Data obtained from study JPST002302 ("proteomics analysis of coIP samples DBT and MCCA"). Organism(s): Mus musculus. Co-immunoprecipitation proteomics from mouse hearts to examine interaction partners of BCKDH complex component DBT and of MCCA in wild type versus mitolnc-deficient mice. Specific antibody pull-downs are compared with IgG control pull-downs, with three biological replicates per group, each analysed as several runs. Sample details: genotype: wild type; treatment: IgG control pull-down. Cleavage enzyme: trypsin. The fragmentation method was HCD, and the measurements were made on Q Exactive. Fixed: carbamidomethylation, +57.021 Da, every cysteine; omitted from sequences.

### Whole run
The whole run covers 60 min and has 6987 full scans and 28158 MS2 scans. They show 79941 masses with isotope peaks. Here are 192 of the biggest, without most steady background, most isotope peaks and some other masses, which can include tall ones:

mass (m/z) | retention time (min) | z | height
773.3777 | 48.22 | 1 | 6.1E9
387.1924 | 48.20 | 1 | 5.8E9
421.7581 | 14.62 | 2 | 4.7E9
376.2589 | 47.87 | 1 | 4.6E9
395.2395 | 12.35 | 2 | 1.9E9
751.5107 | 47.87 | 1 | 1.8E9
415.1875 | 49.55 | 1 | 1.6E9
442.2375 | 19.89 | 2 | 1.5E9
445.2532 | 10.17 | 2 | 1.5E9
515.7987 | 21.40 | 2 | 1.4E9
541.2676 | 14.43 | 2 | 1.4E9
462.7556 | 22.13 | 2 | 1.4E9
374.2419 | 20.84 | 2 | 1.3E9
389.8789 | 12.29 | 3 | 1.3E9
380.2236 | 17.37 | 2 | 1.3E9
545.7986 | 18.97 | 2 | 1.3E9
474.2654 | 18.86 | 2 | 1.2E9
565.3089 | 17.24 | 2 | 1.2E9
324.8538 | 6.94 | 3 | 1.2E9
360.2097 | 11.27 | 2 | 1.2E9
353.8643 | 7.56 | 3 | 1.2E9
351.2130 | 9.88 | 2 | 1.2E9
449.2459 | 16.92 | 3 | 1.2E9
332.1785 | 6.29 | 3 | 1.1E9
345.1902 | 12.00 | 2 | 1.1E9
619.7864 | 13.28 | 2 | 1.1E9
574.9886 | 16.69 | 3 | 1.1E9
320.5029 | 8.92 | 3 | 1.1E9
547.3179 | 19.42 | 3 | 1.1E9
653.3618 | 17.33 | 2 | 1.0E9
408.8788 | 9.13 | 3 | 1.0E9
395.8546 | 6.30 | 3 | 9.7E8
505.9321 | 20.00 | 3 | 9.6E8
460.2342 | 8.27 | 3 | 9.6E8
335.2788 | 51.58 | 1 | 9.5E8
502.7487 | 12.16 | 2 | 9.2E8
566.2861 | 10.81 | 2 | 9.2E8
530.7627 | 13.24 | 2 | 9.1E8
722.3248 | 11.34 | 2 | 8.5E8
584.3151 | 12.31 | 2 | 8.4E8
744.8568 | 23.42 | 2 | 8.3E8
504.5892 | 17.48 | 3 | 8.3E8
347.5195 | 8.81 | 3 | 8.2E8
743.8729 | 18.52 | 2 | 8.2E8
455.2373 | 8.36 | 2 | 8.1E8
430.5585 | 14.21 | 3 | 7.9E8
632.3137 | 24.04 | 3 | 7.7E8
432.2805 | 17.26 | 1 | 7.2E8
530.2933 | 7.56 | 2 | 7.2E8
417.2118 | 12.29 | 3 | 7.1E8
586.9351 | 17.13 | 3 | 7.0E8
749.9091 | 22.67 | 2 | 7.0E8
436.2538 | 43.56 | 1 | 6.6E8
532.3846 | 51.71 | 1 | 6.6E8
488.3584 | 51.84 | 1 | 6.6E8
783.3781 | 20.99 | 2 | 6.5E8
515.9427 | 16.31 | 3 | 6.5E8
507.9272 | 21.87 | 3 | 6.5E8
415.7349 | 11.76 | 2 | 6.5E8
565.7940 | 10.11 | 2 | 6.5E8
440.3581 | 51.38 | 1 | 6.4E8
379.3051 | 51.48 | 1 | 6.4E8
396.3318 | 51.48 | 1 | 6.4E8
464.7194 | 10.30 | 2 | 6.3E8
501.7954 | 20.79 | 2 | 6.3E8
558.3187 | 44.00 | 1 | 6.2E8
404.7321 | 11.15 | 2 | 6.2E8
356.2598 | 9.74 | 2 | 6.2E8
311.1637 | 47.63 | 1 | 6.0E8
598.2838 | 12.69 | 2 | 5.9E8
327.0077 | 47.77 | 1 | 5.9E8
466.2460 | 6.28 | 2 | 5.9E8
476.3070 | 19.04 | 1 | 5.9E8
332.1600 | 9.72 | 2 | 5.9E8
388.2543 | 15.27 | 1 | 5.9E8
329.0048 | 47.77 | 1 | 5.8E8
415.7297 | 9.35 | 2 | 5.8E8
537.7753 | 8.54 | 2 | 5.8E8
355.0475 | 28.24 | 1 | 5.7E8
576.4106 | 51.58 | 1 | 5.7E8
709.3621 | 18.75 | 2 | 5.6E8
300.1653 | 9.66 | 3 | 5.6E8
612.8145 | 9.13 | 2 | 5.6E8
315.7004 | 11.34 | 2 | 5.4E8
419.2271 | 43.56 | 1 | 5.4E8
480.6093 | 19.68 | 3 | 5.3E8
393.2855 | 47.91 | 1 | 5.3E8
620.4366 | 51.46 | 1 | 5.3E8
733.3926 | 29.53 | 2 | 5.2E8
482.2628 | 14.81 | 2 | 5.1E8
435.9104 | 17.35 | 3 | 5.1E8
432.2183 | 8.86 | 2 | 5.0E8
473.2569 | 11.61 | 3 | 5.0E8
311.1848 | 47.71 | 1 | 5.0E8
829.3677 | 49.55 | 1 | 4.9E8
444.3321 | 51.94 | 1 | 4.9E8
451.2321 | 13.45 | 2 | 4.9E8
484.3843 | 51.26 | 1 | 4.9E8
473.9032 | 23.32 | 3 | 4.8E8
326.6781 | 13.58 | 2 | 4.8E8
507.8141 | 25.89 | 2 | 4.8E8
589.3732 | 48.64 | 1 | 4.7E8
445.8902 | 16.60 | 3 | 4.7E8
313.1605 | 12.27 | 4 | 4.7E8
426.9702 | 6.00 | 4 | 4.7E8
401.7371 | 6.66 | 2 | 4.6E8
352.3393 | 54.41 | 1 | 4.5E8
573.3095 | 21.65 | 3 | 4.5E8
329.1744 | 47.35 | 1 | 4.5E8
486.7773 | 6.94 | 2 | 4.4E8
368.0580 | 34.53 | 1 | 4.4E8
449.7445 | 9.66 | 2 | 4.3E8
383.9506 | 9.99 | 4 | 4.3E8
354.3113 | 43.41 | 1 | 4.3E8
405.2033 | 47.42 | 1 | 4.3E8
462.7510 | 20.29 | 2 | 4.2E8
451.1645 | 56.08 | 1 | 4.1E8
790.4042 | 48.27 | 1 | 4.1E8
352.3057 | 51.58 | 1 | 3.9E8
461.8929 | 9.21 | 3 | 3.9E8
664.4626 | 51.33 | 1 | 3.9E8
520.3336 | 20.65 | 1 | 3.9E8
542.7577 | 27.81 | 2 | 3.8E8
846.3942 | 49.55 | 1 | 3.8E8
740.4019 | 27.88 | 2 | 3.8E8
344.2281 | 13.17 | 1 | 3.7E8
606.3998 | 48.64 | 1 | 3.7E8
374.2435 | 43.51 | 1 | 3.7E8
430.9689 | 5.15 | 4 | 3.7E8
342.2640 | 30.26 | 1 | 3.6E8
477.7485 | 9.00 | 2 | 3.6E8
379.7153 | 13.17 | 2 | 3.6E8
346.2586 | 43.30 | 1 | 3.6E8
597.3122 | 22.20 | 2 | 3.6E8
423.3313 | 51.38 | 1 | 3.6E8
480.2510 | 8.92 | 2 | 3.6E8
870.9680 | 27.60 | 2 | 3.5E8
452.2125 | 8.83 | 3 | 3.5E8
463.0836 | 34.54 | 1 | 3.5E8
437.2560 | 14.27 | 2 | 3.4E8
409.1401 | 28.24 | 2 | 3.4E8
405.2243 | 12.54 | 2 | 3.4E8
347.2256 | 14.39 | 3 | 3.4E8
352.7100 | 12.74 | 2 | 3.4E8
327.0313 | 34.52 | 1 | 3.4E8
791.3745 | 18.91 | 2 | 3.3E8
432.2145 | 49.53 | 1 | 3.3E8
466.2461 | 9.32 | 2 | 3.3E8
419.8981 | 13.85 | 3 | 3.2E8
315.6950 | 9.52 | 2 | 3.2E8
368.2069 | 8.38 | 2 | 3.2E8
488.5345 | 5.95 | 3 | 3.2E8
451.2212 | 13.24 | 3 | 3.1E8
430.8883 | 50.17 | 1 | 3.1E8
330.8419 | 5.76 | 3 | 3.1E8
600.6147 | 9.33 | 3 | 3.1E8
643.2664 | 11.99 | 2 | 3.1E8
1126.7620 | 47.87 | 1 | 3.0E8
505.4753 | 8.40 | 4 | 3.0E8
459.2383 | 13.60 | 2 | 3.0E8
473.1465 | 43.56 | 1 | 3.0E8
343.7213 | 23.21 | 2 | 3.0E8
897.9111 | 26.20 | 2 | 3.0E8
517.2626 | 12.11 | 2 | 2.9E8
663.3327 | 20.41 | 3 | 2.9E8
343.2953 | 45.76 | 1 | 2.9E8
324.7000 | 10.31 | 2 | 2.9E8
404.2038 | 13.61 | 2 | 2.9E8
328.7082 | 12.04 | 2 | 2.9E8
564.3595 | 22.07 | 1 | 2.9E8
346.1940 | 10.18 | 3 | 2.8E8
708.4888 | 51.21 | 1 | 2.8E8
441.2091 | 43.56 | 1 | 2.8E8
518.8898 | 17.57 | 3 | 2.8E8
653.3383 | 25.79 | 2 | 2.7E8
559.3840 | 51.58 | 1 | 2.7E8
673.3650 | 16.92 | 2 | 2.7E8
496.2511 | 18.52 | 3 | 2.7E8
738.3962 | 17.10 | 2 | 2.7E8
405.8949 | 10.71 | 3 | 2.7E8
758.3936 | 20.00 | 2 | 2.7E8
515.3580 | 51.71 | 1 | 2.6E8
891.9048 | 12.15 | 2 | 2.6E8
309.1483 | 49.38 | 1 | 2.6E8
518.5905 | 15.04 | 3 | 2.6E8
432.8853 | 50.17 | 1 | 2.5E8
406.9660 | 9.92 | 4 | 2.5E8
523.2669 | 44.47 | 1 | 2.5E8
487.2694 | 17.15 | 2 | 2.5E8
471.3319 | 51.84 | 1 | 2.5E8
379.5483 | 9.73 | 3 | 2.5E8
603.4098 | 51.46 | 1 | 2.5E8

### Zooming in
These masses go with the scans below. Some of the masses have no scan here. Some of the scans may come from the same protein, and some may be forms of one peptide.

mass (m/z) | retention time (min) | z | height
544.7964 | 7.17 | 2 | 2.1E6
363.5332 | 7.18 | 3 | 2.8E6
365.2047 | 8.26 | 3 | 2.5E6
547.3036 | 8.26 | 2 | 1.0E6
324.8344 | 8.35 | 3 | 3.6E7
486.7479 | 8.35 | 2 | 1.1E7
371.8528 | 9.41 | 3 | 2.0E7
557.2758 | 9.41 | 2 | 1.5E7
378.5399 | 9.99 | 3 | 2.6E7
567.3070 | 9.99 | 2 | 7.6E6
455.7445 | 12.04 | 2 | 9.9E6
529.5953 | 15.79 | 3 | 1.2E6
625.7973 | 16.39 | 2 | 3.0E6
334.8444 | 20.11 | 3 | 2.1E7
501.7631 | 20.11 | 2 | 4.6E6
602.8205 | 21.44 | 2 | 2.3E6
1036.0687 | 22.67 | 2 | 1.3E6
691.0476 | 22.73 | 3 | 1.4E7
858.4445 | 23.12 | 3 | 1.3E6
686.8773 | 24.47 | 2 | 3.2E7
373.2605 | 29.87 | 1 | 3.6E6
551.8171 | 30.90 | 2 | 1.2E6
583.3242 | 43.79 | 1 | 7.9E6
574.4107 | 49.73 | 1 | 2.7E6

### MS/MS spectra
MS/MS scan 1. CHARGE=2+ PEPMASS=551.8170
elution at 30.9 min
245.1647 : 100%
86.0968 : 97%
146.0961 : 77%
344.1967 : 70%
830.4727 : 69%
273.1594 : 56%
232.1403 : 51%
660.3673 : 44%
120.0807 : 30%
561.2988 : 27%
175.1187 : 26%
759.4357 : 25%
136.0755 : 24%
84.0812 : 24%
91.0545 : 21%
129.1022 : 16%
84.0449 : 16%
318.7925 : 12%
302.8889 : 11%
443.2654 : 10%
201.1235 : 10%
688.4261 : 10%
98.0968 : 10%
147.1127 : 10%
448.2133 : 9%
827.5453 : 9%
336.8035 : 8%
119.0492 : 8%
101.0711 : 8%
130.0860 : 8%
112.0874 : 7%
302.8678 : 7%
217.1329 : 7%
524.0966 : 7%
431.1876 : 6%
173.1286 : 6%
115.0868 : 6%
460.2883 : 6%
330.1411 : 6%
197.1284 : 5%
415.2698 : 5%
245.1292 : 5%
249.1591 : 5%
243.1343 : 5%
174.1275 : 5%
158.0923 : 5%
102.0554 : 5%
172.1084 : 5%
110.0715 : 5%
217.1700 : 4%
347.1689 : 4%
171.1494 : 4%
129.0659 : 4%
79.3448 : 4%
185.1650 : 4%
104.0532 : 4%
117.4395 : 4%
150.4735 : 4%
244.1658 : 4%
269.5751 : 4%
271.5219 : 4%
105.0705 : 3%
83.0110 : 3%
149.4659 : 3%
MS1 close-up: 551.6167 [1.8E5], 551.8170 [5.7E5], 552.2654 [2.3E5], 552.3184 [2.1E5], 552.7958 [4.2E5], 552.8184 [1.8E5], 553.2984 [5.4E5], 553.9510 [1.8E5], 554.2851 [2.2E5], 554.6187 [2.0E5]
First choice: [+26.0157]-VFAVVITDGR
Confidence: highly likely, 85%
Identified fragments:
86.0968: L/I immonium
98.0968: a1+
112.0874: R-NH3 immonium
120.0807: F immonium
158.0923: y1-NH3+
175.1187: y1+
232.1403: y2+
245.1647: a2+
273.1594: b2+
330.1411: y3-NH3+
344.1967: b3+
347.1689: y3+
415.2698: a4+
431.1876: y4-NH3+
443.2654: b4+
448.2133: y4+
561.2988: y5+
660.3673: y6+
759.4357: y7+
830.4727: y8+

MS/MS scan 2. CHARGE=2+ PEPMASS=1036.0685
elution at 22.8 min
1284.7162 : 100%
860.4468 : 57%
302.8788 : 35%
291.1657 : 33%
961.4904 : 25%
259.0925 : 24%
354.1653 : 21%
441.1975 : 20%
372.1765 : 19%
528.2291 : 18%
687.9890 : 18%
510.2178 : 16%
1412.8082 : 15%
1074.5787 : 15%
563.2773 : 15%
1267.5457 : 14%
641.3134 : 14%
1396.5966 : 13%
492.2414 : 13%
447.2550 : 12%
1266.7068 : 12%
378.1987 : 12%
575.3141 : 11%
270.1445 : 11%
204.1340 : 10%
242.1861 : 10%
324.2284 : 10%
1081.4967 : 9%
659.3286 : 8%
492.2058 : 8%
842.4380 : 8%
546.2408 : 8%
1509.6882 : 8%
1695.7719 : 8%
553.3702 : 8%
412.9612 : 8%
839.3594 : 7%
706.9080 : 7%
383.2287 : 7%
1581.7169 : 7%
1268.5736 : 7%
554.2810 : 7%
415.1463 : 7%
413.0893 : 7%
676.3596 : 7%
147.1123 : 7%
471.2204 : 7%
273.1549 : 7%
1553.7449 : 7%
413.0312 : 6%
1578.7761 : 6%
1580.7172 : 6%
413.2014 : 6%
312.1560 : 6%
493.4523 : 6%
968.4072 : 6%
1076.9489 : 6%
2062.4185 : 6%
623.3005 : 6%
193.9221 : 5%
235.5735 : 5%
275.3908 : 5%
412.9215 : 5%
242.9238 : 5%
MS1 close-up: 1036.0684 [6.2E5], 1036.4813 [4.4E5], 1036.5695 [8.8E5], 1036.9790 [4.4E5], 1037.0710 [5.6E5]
First choice: EELSSLKPILTPSTGAGVGSK
Confidence: almost certain, 99%
Identified fragments:
147.1123: y1+
242.1861: internal LK
259.0925: b2+
273.1549: y3-H2O+
291.1657: y3+
324.2284: internal PIL
354.1653: b3-H2O+
372.1765: b3+
441.1975: b4-H2O+
447.2550: y5+
471.2204: internal PSTGAG
528.2291: b5-H2O+
546.2408: b5+
575.3141: y7+
641.3134: b6-H2O+
659.3286: b6+
676.3596: y8+
706.9080: y15++
842.4380: y10-H2O+
860.4468: y10+
961.4904: y11+
1074.5787: y12+
1266.7068: y14-H2O+
1284.7162: y14+
1412.8082: y15+

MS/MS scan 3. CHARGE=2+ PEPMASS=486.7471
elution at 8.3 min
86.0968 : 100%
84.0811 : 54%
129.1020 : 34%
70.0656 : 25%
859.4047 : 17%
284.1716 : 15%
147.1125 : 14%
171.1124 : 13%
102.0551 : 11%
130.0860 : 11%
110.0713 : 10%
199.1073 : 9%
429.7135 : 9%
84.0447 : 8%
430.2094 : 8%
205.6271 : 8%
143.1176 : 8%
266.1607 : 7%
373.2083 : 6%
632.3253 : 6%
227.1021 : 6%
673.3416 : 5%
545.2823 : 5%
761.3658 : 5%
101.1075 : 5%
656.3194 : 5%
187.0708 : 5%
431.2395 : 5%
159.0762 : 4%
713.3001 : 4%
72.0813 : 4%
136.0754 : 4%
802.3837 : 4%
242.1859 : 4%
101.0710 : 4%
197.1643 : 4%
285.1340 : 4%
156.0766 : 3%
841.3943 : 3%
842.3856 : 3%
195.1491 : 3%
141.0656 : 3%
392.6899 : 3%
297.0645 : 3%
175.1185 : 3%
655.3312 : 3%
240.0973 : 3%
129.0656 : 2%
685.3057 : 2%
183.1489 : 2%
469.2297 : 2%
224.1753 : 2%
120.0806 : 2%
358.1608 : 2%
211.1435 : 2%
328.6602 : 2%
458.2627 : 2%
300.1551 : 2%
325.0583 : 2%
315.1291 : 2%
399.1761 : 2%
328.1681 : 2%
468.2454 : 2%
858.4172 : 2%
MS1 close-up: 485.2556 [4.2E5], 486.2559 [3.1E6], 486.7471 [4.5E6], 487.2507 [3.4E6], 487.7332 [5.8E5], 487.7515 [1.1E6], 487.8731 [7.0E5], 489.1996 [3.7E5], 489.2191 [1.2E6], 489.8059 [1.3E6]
First choice: LGEQNFHK
Confidence: almost certain, 99%
Identified fragments:
84.0447: E-H2O immonium
84.0811: K-NH3 immonium
86.0968: L/I immonium
101.0710: Q immonium
101.1075: K immonium
102.0551: E immonium
110.0713: H immonium
120.0806: F immonium
129.1020: y1-H2O+
130.0860: y1-NH3+
143.1176: a2+
147.1125: y1+
159.0762: internal GE-CO
171.1124: b2+
187.0708: internal GE
266.1607: y2-H2O+
284.1716: y2+
285.1340: internal FH
300.1551: b3+
315.1291: internal GEQ
328.6602: y5-NH3++
392.6899: y6-H2O++
399.1761: internal NFH
430.2094: y7++
431.2395: y3+
545.2823: y4+
656.3194: y5-NH3+
673.3416: y5+
802.3837: y6+
841.3943: y7-H2O+
842.3856: y7-NH3+
859.4047: y7+

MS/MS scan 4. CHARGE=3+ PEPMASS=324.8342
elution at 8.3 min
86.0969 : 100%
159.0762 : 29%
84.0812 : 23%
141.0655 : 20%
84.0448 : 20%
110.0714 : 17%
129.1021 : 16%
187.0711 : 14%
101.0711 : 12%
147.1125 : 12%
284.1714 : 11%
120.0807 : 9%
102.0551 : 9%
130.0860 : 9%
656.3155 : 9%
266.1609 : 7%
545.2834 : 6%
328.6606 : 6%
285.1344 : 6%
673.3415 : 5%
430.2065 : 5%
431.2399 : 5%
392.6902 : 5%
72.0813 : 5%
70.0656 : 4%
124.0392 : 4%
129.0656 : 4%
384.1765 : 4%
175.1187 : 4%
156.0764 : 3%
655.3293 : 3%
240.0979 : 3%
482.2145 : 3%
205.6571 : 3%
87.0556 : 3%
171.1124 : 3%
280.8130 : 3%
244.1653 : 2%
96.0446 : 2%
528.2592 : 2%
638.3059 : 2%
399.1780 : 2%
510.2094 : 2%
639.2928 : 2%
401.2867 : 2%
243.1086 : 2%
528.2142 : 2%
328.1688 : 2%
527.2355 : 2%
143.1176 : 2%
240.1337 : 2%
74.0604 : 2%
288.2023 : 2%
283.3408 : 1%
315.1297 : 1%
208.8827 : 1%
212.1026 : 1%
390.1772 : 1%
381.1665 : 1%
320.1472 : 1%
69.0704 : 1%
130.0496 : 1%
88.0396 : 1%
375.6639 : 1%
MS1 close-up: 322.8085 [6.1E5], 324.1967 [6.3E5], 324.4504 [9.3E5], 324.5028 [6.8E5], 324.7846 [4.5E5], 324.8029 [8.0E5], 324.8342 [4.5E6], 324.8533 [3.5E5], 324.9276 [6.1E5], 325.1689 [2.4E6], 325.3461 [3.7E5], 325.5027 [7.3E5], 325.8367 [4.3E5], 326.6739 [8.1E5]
Same neutral mass as scan 3, in a different charge state and at about the same time. The peaks in common include scan 3's b2+, y1+, y2+, y3+, y4+, y5+ and y7++.
First choice: LGEQNFHK
Confidence: almost certain, 99%
Identified fragments:
74.0604: y1++
84.0448: E-H2O immonium
84.0812: K-NH3 immonium
86.0969: L/I immonium
87.0556: N immonium
101.0711: Q immonium
102.0551: E immonium
110.0714: H immonium
120.0807: F immonium
129.1021: y1-H2O+
130.0860: y1-NH3+
143.1176: a2+
147.1125: y1+
159.0762: internal GE-CO
171.1124: b2+
187.0711: internal GE
243.1086: internal QN
266.1609: y2-H2O+
284.1714: y2+
285.1344: internal FH
315.1297: internal GEQ
328.6606: y5-NH3++
390.1772: internal QNF
392.6902: y6-H2O++
399.1780: internal NFH
430.2065: y7++
431.2399: y3+
527.2355: internal QNFH
528.2592: y4-NH3+
545.2834: y4+
656.3155: y5-NH3+
673.3415: y5+

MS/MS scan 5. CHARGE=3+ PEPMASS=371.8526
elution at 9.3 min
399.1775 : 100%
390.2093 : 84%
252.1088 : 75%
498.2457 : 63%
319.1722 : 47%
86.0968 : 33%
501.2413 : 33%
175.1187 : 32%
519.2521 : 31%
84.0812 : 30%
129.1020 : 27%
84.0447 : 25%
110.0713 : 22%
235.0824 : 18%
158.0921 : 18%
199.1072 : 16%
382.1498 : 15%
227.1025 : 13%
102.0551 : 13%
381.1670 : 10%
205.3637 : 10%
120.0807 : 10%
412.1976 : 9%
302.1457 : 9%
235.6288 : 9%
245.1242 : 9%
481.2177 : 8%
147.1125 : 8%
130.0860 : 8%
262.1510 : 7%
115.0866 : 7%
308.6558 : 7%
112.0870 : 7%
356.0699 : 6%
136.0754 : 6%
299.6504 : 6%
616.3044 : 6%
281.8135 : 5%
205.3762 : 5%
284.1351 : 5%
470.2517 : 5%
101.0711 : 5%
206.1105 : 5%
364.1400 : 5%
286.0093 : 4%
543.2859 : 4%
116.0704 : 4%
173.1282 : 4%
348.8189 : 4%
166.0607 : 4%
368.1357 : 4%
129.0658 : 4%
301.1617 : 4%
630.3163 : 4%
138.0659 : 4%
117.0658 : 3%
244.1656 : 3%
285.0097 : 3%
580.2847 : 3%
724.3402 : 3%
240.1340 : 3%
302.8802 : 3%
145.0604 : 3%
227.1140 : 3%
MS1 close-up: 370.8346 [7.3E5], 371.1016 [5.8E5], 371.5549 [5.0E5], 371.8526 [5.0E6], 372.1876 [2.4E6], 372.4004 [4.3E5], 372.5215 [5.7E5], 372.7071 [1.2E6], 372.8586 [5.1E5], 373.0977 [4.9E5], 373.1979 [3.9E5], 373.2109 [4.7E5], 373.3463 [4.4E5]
First choice: NHFVPEAGSR
Confidence: almost certain, 99%
Identified fragments:
84.0447: E-H2O immonium
101.0711: internal AG-CO
102.0551: E immonium
110.0713: H immonium
112.0870: R-NH3 immonium
117.0658: internal GS-CO
120.0807: F immonium
129.0658: internal AG
145.0604: internal GS
158.0921: y1-NH3+
175.1187: y1+
199.1072: internal PE-CO
227.1025: internal PE
235.0824: b2-NH3+
245.1242: y2-NH3+
252.1088: b2+
262.1510: y2+
299.6504: y6-H2O++
301.1617: y3-H2O+
302.1457: y3-NH3+
308.6558: y6++
319.1722: y3+
381.1670: b3-H2O+
382.1498: b3-NH3+
390.2093: y4+
399.1775: b3+
470.2517: a4+
481.2177: b4-NH3+
498.2457: b4+
501.2413: y5-H2O+
519.2521: y5+
616.3044: y6+
724.3402: b6+

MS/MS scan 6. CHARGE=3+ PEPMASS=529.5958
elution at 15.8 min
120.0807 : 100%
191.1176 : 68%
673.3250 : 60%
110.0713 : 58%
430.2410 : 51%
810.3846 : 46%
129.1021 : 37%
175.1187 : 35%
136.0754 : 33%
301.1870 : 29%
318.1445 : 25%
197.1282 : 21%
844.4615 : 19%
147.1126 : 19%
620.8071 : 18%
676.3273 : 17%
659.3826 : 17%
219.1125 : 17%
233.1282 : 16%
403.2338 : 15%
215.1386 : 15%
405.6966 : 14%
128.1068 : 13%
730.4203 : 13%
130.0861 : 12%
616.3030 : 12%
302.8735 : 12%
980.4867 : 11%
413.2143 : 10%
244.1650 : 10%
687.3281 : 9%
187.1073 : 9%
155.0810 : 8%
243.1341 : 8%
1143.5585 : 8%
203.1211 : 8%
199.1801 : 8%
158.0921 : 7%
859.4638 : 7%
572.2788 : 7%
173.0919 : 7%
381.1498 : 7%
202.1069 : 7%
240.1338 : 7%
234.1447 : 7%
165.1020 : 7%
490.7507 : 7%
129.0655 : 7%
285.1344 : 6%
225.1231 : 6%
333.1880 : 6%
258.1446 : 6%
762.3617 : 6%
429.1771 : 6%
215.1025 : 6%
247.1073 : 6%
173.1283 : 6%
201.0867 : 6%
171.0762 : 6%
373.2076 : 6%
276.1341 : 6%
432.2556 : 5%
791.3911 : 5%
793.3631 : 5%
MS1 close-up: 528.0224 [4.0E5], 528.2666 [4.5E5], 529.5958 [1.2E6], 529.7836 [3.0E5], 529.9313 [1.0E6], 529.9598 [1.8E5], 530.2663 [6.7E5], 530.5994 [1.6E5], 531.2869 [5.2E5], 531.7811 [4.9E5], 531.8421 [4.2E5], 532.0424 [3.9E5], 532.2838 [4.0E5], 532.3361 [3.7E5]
First choice: AFQPYGLHGGEPGTR
Confidence: almost certain, 99%
Identified fragments:
110.0713: H immonium
120.0807: F immonium
136.0754: Y immonium
155.0810: internal PG
158.0921: y1-NH3+
175.1187: y1+
191.1176: a2+
219.1125: b2+
276.1341: internal FQ
318.1445: internal PYG
333.1880: y3+
381.1498: internal HGGE
405.6966: y8++
413.2143: y4-NH3+
430.2410: y4+
490.7507: y10++
572.2788: y11++
616.3030: y6+
620.8071: y12++
673.3250: y7+
676.3273: y13-NH3++
793.3631: y8-NH3+
810.3846: y8+
980.4867: y10+
1143.5585: y11+

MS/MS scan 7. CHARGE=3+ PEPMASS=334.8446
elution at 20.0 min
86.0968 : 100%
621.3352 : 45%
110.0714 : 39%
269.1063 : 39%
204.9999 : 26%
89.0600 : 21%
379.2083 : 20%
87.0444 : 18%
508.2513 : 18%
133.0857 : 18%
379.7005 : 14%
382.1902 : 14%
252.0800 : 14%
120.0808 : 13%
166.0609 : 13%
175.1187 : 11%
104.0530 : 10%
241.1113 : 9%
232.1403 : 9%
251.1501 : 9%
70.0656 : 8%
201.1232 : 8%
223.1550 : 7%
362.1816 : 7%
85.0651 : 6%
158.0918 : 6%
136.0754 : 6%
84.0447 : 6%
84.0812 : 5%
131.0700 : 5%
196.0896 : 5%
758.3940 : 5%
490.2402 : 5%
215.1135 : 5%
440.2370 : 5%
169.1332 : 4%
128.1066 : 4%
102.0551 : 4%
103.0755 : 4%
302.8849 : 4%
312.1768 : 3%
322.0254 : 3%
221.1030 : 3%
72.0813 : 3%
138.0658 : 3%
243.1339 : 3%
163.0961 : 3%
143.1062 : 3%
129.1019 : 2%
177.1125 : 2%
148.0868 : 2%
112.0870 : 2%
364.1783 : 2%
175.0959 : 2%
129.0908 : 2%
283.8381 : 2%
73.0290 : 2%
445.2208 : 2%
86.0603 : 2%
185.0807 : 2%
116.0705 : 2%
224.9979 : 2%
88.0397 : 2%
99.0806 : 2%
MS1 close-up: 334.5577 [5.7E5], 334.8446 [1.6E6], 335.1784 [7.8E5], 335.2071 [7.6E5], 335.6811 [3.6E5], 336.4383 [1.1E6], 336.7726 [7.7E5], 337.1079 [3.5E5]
First choice: LMHLEFGR
Confidence: almost certain, 99%
Identified fragments:
84.0447: E-H2O immonium
86.0968: L/I immonium
102.0551: E immonium
104.0530: M immonium
110.0714: H immonium
112.0870: R-NH3 immonium
120.0808: F immonium
158.0918: y1-NH3+
175.1187: y1+
215.1135: y2-NH3+
223.1550: internal HL-CO
232.1403: y2+
241.1113: internal MH-CO
243.1339: internal LE
251.1501: internal HL
269.1063: internal MH
362.1816: y3-NH3+
364.1783: b3-H2O+
379.2083: y3+
379.7005: y6++
382.1902: b3+
445.2208: y7++
490.2402: y4-H2O+
508.2513: y4+
621.3352: y5+
758.3940: y6+

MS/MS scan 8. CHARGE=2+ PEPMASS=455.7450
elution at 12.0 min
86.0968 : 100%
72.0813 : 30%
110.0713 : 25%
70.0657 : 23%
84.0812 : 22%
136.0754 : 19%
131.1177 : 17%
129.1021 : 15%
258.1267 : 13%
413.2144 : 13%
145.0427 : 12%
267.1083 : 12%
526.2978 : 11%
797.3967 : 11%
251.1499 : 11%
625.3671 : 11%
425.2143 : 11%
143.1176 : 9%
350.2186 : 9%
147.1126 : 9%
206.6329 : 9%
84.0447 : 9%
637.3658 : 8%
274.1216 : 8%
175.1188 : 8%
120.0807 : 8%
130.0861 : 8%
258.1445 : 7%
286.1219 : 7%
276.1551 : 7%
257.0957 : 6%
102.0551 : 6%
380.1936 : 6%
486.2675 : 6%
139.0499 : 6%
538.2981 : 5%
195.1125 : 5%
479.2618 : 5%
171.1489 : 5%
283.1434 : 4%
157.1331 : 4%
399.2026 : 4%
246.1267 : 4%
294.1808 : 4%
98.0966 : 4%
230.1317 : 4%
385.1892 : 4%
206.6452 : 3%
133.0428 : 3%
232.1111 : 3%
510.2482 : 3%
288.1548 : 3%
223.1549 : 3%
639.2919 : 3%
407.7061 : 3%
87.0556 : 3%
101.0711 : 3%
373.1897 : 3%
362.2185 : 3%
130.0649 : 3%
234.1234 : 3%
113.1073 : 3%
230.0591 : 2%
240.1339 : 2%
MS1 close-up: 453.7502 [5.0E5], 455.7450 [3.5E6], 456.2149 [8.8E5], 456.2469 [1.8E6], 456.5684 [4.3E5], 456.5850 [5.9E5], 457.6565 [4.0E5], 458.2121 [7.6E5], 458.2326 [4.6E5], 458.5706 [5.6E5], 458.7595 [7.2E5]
First choice: no reliable match

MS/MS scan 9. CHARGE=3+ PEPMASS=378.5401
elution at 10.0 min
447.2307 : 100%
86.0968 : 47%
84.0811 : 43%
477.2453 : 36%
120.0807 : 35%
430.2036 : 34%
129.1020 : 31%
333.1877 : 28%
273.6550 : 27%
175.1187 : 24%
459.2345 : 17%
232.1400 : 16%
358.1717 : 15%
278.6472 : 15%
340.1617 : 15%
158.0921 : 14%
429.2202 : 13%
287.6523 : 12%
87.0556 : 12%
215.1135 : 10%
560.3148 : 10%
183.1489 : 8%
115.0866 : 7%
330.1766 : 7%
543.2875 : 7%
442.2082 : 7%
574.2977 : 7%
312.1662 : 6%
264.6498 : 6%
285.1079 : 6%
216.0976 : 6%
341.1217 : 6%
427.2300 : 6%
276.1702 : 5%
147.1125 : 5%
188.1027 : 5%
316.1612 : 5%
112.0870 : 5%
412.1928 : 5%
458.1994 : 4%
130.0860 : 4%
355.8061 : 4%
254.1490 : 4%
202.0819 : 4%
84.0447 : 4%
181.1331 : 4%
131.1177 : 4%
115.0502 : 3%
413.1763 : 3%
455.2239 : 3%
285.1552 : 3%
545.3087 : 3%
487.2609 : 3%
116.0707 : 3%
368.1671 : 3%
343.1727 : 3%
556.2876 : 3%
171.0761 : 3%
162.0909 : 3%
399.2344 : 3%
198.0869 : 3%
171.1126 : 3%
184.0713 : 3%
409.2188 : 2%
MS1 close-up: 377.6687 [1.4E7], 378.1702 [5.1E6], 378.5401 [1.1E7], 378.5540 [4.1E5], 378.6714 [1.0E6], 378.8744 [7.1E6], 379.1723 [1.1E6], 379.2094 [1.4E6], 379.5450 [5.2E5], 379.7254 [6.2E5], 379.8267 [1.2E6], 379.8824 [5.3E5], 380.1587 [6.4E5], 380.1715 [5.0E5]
First choice: FKGGSPLNTGR
Confidence: almost certain, 98%
Identified fragments:
84.0811: K-NH3 immonium
86.0968: L/I immonium
87.0556: N immonium
112.0870: R-NH3 immonium
115.0502: internal GG
120.0807: F immonium
158.0921: y1-NH3+
175.1187: y1+
184.0713: internal GGS-H2O
188.1027: internal NT-CO
198.0869: internal NT-H2O
202.0819: internal GGS
215.1135: y2-NH3+
216.0976: internal NT
232.1400: y2+
276.1702: b2+
278.6472: b6-H2O++
287.6523: b6++
316.1612: b3-NH3+
330.1766: internal KGGS
333.1877: b3+
429.2202: y4-H2O+
430.2036: y4-NH3+
447.2307: y4+
459.2345: b5-H2O+
477.2453: b5+
543.2875: y5-NH3+
556.2876: b6-H2O+
560.3148: y5+
574.2977: b6+

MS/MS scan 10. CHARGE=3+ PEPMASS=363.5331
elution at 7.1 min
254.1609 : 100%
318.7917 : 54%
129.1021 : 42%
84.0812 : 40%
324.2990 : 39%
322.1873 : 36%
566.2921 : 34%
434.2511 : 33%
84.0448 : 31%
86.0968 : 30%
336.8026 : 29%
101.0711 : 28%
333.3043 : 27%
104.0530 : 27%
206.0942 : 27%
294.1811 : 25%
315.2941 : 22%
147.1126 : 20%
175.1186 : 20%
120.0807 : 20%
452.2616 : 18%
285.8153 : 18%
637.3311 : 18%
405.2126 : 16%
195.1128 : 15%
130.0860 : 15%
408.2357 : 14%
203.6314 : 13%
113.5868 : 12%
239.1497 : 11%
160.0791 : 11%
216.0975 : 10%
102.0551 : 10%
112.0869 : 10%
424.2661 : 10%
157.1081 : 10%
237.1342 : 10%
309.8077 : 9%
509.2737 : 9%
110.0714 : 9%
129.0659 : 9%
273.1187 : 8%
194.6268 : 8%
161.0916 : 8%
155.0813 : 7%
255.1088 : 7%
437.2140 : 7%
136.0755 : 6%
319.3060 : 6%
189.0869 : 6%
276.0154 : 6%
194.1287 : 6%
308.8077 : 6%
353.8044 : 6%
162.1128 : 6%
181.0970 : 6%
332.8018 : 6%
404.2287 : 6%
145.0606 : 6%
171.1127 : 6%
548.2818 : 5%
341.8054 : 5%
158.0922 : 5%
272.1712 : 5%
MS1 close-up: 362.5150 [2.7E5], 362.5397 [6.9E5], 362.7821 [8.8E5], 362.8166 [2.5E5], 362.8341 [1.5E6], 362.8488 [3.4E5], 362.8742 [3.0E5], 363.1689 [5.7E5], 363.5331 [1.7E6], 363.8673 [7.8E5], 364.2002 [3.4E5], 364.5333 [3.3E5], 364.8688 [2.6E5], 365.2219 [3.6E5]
First choice: RPPTAGSQFK
Confidence: almost certain, 99%
Identified fragments:
84.0448: Q-NH3 immonium
84.0812: K-NH3 immonium
101.0711: Q immonium
112.0869: R-NH3 immonium
120.0807: F immonium
129.1021: y1-H2O+
130.0860: y1-NH3+
147.1126: y1+
216.0975: internal AGS
237.1342: b2-NH3+
254.1609: b2+
255.1088: internal GSQ-H2O
273.1187: internal GSQ
294.1811: y2+
404.2287: y3-H2O+
405.2126: y3-NH3+
424.2661: a4+
434.2511: b4-H2O+
452.2616: b4+
509.2737: y4+
548.2818: y5-H2O+
566.2921: y5+
637.3311: y6+

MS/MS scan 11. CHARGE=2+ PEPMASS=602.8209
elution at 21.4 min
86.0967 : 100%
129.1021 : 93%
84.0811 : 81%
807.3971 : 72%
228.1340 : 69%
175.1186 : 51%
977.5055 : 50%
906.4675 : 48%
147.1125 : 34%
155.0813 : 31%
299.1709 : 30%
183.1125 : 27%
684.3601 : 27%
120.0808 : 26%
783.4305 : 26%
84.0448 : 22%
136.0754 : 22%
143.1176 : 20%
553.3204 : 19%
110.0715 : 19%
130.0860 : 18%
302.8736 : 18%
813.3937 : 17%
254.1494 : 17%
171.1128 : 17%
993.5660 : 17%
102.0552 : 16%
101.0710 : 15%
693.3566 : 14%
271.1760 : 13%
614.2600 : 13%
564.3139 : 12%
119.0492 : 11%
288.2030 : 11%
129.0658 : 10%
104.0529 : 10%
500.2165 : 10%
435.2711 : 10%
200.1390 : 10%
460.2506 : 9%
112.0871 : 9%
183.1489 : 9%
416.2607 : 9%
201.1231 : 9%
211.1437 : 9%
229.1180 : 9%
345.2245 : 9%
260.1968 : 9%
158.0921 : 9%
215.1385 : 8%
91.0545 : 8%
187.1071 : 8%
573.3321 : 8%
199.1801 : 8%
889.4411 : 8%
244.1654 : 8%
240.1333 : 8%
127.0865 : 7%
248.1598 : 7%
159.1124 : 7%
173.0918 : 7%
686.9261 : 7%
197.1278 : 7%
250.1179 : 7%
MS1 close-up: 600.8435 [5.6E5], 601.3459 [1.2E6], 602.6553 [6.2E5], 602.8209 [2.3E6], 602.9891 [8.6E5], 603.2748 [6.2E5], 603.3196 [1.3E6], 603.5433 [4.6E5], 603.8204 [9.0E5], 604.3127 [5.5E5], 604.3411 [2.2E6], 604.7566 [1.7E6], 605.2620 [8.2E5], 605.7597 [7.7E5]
First choice: GAVAVNEEFLR
Confidence: almost certain, 99%
Identified fragments:
84.0448: E-H2O immonium
86.0967: L/I immonium
101.0710: a2+
102.0552: E immonium
112.0871: R-NH3 immonium
120.0808: F immonium
129.0658: b2+
143.1176: internal AV-CO
158.0921: y1-NH3+
171.1128: internal AV
175.1186: y1+
200.1390: a3+
228.1340: b3+
271.1760: y2-NH3+
288.2030: y2+
299.1709: b4+
435.2711: y3+
564.3139: y4+
693.3566: y5+
807.3971: y6+
889.4411: y7-NH3+
906.4675: y7+
977.5055: y8+
Apparently also in the isolation window: KAPGVMDNPLVMHQLR [z=3] - y3+ 416.2607, y4+ 553.3204, y5+ 684.3601, y6+ 783.4305, b8+ 813.3937, y8+ 993.5660

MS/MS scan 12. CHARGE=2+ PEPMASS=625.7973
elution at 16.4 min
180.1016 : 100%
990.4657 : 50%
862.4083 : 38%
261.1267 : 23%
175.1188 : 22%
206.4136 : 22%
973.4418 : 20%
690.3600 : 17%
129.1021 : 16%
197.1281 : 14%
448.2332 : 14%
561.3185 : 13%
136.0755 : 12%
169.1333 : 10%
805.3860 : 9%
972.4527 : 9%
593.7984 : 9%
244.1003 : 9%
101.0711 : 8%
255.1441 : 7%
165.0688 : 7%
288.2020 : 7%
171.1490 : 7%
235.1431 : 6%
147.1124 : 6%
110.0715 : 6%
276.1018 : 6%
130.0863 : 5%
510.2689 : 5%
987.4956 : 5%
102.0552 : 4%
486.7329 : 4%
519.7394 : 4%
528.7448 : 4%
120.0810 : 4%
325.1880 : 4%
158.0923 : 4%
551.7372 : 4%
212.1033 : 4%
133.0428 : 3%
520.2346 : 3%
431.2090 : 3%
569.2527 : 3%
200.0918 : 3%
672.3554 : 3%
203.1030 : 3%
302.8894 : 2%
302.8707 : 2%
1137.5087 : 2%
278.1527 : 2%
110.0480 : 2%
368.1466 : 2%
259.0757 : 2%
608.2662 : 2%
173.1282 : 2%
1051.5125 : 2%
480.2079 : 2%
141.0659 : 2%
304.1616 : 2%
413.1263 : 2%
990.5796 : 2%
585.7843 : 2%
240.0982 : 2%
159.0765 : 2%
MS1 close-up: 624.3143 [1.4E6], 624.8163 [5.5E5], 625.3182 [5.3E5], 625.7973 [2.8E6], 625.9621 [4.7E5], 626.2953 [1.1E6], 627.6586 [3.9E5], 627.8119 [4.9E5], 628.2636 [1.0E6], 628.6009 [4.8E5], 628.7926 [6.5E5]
First choice: LM[+15.9949]QGDEICLR
Confidence: almost certain, 99%
Identified fragments:
101.0711: Q immonium
102.0552: E immonium
133.0428: C(cam) immonium
158.0923: y1-NH3+
175.1188: y1+
197.1281: b2-CH4SO+
261.1267: b2+
276.1018: internal M[+15.9949]Q
288.2020: y2+
325.1880: b3-CH4SO+
431.2090: y3-NH3+
448.2332: y3+
486.7329: y8-H2O++
561.3185: y4+
569.2527: y9++
593.7984: parent-CH4SO++
672.3554: y5-H2O+
690.3600: y5+
805.3860: y6+
862.4083: y7+
972.4527: y8-H2O+
973.4418: y8-NH3+
990.4657: y8+
1137.5087: y9+

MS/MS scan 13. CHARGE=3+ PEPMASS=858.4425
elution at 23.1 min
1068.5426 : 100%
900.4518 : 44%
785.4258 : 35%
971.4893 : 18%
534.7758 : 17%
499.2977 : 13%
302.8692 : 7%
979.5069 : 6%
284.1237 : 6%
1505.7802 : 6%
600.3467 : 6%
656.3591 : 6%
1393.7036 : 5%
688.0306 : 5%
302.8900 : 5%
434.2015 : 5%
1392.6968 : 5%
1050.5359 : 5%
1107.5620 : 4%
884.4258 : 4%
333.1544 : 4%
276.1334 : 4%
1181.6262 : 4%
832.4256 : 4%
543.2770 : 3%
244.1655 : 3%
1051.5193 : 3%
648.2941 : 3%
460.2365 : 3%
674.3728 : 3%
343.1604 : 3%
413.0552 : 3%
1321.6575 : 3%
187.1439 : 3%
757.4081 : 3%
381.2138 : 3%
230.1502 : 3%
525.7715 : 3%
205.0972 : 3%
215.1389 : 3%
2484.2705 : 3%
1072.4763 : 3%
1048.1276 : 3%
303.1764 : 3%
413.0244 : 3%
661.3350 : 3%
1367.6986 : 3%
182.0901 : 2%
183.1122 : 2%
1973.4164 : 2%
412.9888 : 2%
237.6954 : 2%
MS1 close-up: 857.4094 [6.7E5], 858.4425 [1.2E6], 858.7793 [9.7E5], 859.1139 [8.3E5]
First choice: TKTETITGFQVDAIPAN[+0.9840]GQTPVQR
Confidence: almost certain, 99%
Identified fragments:
187.1439: internal TI-CO
205.0972: internal GF
215.1389: internal TI
230.1502: b2+
276.1334: internal FQ
284.1237: internal PAN[+0.9840]
303.1764: y2+
333.1544: internal GFQ
343.1604: internal QVD
434.2015: internal TGFQ
460.2365: b4+
499.2977: y4+
525.7715: y10-H2O++
534.7758: y10++
543.2770: b5-H2O+
600.3467: y5+
656.3591: b6-H2O+
661.3350: b12++
674.3728: b6+
757.4081: b7-H2O+
785.4258: y7+
900.4518: y8+
971.4893: y9+
979.5069: b9+
1050.5359: y10-H2O+
1051.5193: y10-NH3+
1068.5426: y10+
1107.5620: b10+
1181.6262: y11+
1321.6575: b12+
1367.6986: y13+
1392.6968: b13+
1393.7036: b13+ 13C
1505.7802: b14+

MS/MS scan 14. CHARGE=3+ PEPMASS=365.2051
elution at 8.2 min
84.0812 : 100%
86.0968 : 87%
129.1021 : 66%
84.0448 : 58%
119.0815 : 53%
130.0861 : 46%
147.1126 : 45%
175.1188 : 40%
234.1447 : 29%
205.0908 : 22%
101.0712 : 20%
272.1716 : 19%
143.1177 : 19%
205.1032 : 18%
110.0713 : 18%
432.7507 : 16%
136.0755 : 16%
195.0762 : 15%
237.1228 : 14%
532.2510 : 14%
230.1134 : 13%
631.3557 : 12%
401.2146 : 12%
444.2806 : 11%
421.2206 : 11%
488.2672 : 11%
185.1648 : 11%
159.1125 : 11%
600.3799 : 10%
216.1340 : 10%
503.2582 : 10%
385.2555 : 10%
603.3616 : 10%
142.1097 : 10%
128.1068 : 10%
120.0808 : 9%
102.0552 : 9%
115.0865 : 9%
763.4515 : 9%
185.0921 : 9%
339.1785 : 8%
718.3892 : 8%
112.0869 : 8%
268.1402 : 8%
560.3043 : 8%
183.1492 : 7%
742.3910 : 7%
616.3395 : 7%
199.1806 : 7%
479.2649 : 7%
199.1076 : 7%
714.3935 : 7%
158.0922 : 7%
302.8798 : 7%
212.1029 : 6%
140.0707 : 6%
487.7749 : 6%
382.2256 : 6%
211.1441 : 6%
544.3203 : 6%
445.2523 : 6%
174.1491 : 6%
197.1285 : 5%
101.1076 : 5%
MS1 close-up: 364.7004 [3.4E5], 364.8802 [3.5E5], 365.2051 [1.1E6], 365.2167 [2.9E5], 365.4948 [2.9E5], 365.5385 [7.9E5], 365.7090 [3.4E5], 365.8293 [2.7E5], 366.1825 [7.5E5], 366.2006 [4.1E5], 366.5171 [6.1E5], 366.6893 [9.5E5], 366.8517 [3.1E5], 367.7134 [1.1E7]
First choice: TQTYRPLSK
Confidence: almost certain, 99%
Identified fragments:
84.0448: Q-NH3 immonium
84.0812: K-NH3 immonium
86.0968: L/I immonium
101.0712: Q immonium
101.1076: K immonium
112.0869: R-NH3 immonium
129.1021: y1-H2O+
130.0861: y1-NH3+
136.0755: Y immonium
147.1126: y1+
212.1029: b2-H2O+
216.1340: y2-H2O+
230.1134: b2+
234.1447: y2+
382.2256: y6++
421.2206: internal TYR
432.7507: y7++
444.2806: y4+
487.7749: y8-H2O++
488.2672: y8-NH3++
600.3799: y5+
763.4515: y6+

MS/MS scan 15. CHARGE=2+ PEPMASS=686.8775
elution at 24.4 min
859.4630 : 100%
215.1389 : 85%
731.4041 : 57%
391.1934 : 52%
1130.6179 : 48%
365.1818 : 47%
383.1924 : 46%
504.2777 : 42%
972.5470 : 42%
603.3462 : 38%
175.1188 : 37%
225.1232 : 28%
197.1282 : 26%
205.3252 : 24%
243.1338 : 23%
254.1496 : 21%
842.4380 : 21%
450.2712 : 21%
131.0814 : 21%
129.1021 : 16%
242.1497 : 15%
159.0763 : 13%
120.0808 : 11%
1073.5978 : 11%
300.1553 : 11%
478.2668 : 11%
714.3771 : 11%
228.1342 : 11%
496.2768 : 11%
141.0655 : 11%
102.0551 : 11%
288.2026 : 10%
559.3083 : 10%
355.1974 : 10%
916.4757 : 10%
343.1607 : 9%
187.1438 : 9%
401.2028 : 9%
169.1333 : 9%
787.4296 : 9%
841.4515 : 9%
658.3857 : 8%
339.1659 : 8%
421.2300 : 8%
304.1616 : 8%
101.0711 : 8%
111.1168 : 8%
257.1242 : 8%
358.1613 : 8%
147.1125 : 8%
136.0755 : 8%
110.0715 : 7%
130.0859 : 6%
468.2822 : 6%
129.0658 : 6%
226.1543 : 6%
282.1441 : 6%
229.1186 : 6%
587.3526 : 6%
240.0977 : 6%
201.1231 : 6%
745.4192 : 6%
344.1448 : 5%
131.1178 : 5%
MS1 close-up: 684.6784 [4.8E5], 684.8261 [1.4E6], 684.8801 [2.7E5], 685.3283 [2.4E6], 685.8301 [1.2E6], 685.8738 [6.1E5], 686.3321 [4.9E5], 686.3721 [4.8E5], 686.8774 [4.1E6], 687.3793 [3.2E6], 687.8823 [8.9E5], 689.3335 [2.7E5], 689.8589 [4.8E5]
First choice: ELGTIQQVISER
Confidence: almost certain, 99%
Identified fragments:
101.0711: Q immonium
102.0551: a1+
131.0814: internal GT-CO
141.0655: internal GT-H2O
159.0763: internal GT
175.1188: y1+
201.1231: internal IS
215.1389: a2+
225.1232: b2-H2O+
228.1342: internal QV
242.1497: internal IQ
243.1338: b2+
257.1242: internal QQ
282.1441: b3-H2O+
300.1553: b3+
304.1616: y2+
383.1924: b4-H2O+
391.1934: y3+
401.2028: b4+
421.2300: y7-H2O++
478.2668: y8-NH3++
496.2768: b5-H2O+
504.2777: y4+
603.3462: y5+
714.3771: y6-NH3+
731.4041: y6+
841.4515: y7-H2O+
842.4380: y7-NH3+
859.4630: y7+
972.5470: y8+
1073.5978: y9+
1130.6179: y10+

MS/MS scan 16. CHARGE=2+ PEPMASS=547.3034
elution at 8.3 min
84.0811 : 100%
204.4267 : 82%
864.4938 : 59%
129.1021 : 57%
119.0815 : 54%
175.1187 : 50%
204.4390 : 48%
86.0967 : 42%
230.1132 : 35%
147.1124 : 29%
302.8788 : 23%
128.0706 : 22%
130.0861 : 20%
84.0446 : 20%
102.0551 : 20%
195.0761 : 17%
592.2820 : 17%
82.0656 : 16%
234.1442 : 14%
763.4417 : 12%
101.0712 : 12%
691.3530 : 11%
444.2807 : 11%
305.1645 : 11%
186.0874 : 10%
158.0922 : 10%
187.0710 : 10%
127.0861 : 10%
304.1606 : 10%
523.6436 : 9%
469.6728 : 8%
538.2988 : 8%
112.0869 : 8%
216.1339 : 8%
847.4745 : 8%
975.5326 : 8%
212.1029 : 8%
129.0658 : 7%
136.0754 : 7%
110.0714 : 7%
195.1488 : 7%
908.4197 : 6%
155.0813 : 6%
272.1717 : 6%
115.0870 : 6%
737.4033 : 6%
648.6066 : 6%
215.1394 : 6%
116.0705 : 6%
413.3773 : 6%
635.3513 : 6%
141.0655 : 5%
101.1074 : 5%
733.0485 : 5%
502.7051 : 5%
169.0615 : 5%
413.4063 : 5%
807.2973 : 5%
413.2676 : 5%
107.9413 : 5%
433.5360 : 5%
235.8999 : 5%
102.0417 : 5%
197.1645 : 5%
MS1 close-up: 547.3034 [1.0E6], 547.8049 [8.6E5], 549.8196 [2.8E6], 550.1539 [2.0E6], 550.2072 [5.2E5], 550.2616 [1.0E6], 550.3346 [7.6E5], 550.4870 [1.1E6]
Same neutral mass as scan 14, in a different charge state and at about the same time. Recurring here: scan 14's b2+, y1+, y2+, y4+ and y6+.
First choice: TQTYRPLSK
Confidence: almost certain, 99%
Identified fragments:
84.0446: Q-NH3 immonium
84.0811: K-NH3 immonium
86.0967: L/I immonium
101.0712: Q immonium
101.1074: K immonium
112.0869: R-NH3 immonium
129.1021: y1-H2O+
130.0861: y1-NH3+
136.0754: Y immonium
147.1124: y1+
212.1029: b2-H2O+
216.1339: y2-H2O+
230.1132: b2+
234.1442: y2+
444.2807: y4+
538.2988: parent-H2O++
763.4417: y6+
864.4938: y7+
975.5326: y8-NH3+

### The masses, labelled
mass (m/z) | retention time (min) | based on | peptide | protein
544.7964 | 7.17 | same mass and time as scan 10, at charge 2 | RPPTAGSQFK | Myo1b
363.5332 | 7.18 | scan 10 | RPPTAGSQFK | Myo1b
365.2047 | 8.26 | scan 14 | TQTYRPLSK | Sorbs2
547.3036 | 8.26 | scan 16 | TQTYRPLSK | Sorbs2
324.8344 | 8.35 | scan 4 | LGEQNFHK | Col6a2
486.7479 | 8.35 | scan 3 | LGEQNFHK | Col6a2
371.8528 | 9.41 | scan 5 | NHFVPEAGSR | Col6a3
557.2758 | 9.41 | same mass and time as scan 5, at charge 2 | NHFVPEAGSR | Col6a3
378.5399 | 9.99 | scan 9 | FKGGSPLNTGR | Col6a3
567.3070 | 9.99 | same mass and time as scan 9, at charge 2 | FKGGSPLNTGR | Col6a3
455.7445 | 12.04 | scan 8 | unassigned | -
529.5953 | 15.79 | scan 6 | AFQPYGLHGGEPGTR | Oplah
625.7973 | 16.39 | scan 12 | LM[+15.9949]QGDEICLR | Upf1
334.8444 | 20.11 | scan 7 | LMHLEFGR | Col6a3
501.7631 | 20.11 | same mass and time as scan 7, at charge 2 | LMHLEFGR | Col6a3
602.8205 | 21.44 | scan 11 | GAVAVNEEFLR | Dsg2
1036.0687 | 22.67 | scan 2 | EELSSLKPILTPSTGAGVGSK | Col6a3
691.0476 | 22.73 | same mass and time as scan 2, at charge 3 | EELSSLKPILTPSTGAGVGSK | Col6a3
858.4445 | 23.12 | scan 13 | TKTETITGFQVDAIPAN[+0.9840]GQTPVQR | Fn1
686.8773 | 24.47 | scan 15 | ELGTIQQVISER | Col6a3
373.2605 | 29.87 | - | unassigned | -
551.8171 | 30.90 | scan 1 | [+26.0157]-VFAVVITDGR | Col6a2
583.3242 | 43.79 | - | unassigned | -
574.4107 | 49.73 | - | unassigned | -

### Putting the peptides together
- Scans 1, 3 and 4: 2 peptides of Collagen alpha-2(VI) chain (Col6a2, Q02788). These scans cover residues 740-749 and 859-866 of its 1034 residues.
- Scans 2, 5, 7, 9 and 15: 5 peptides of Collagen, type VI, alpha 3 (Col6a3, J3QQ16). These scans cover residues 583-594, 601-621, 898-908, 1119-1128 and 1381-1388 of its 2677 residues.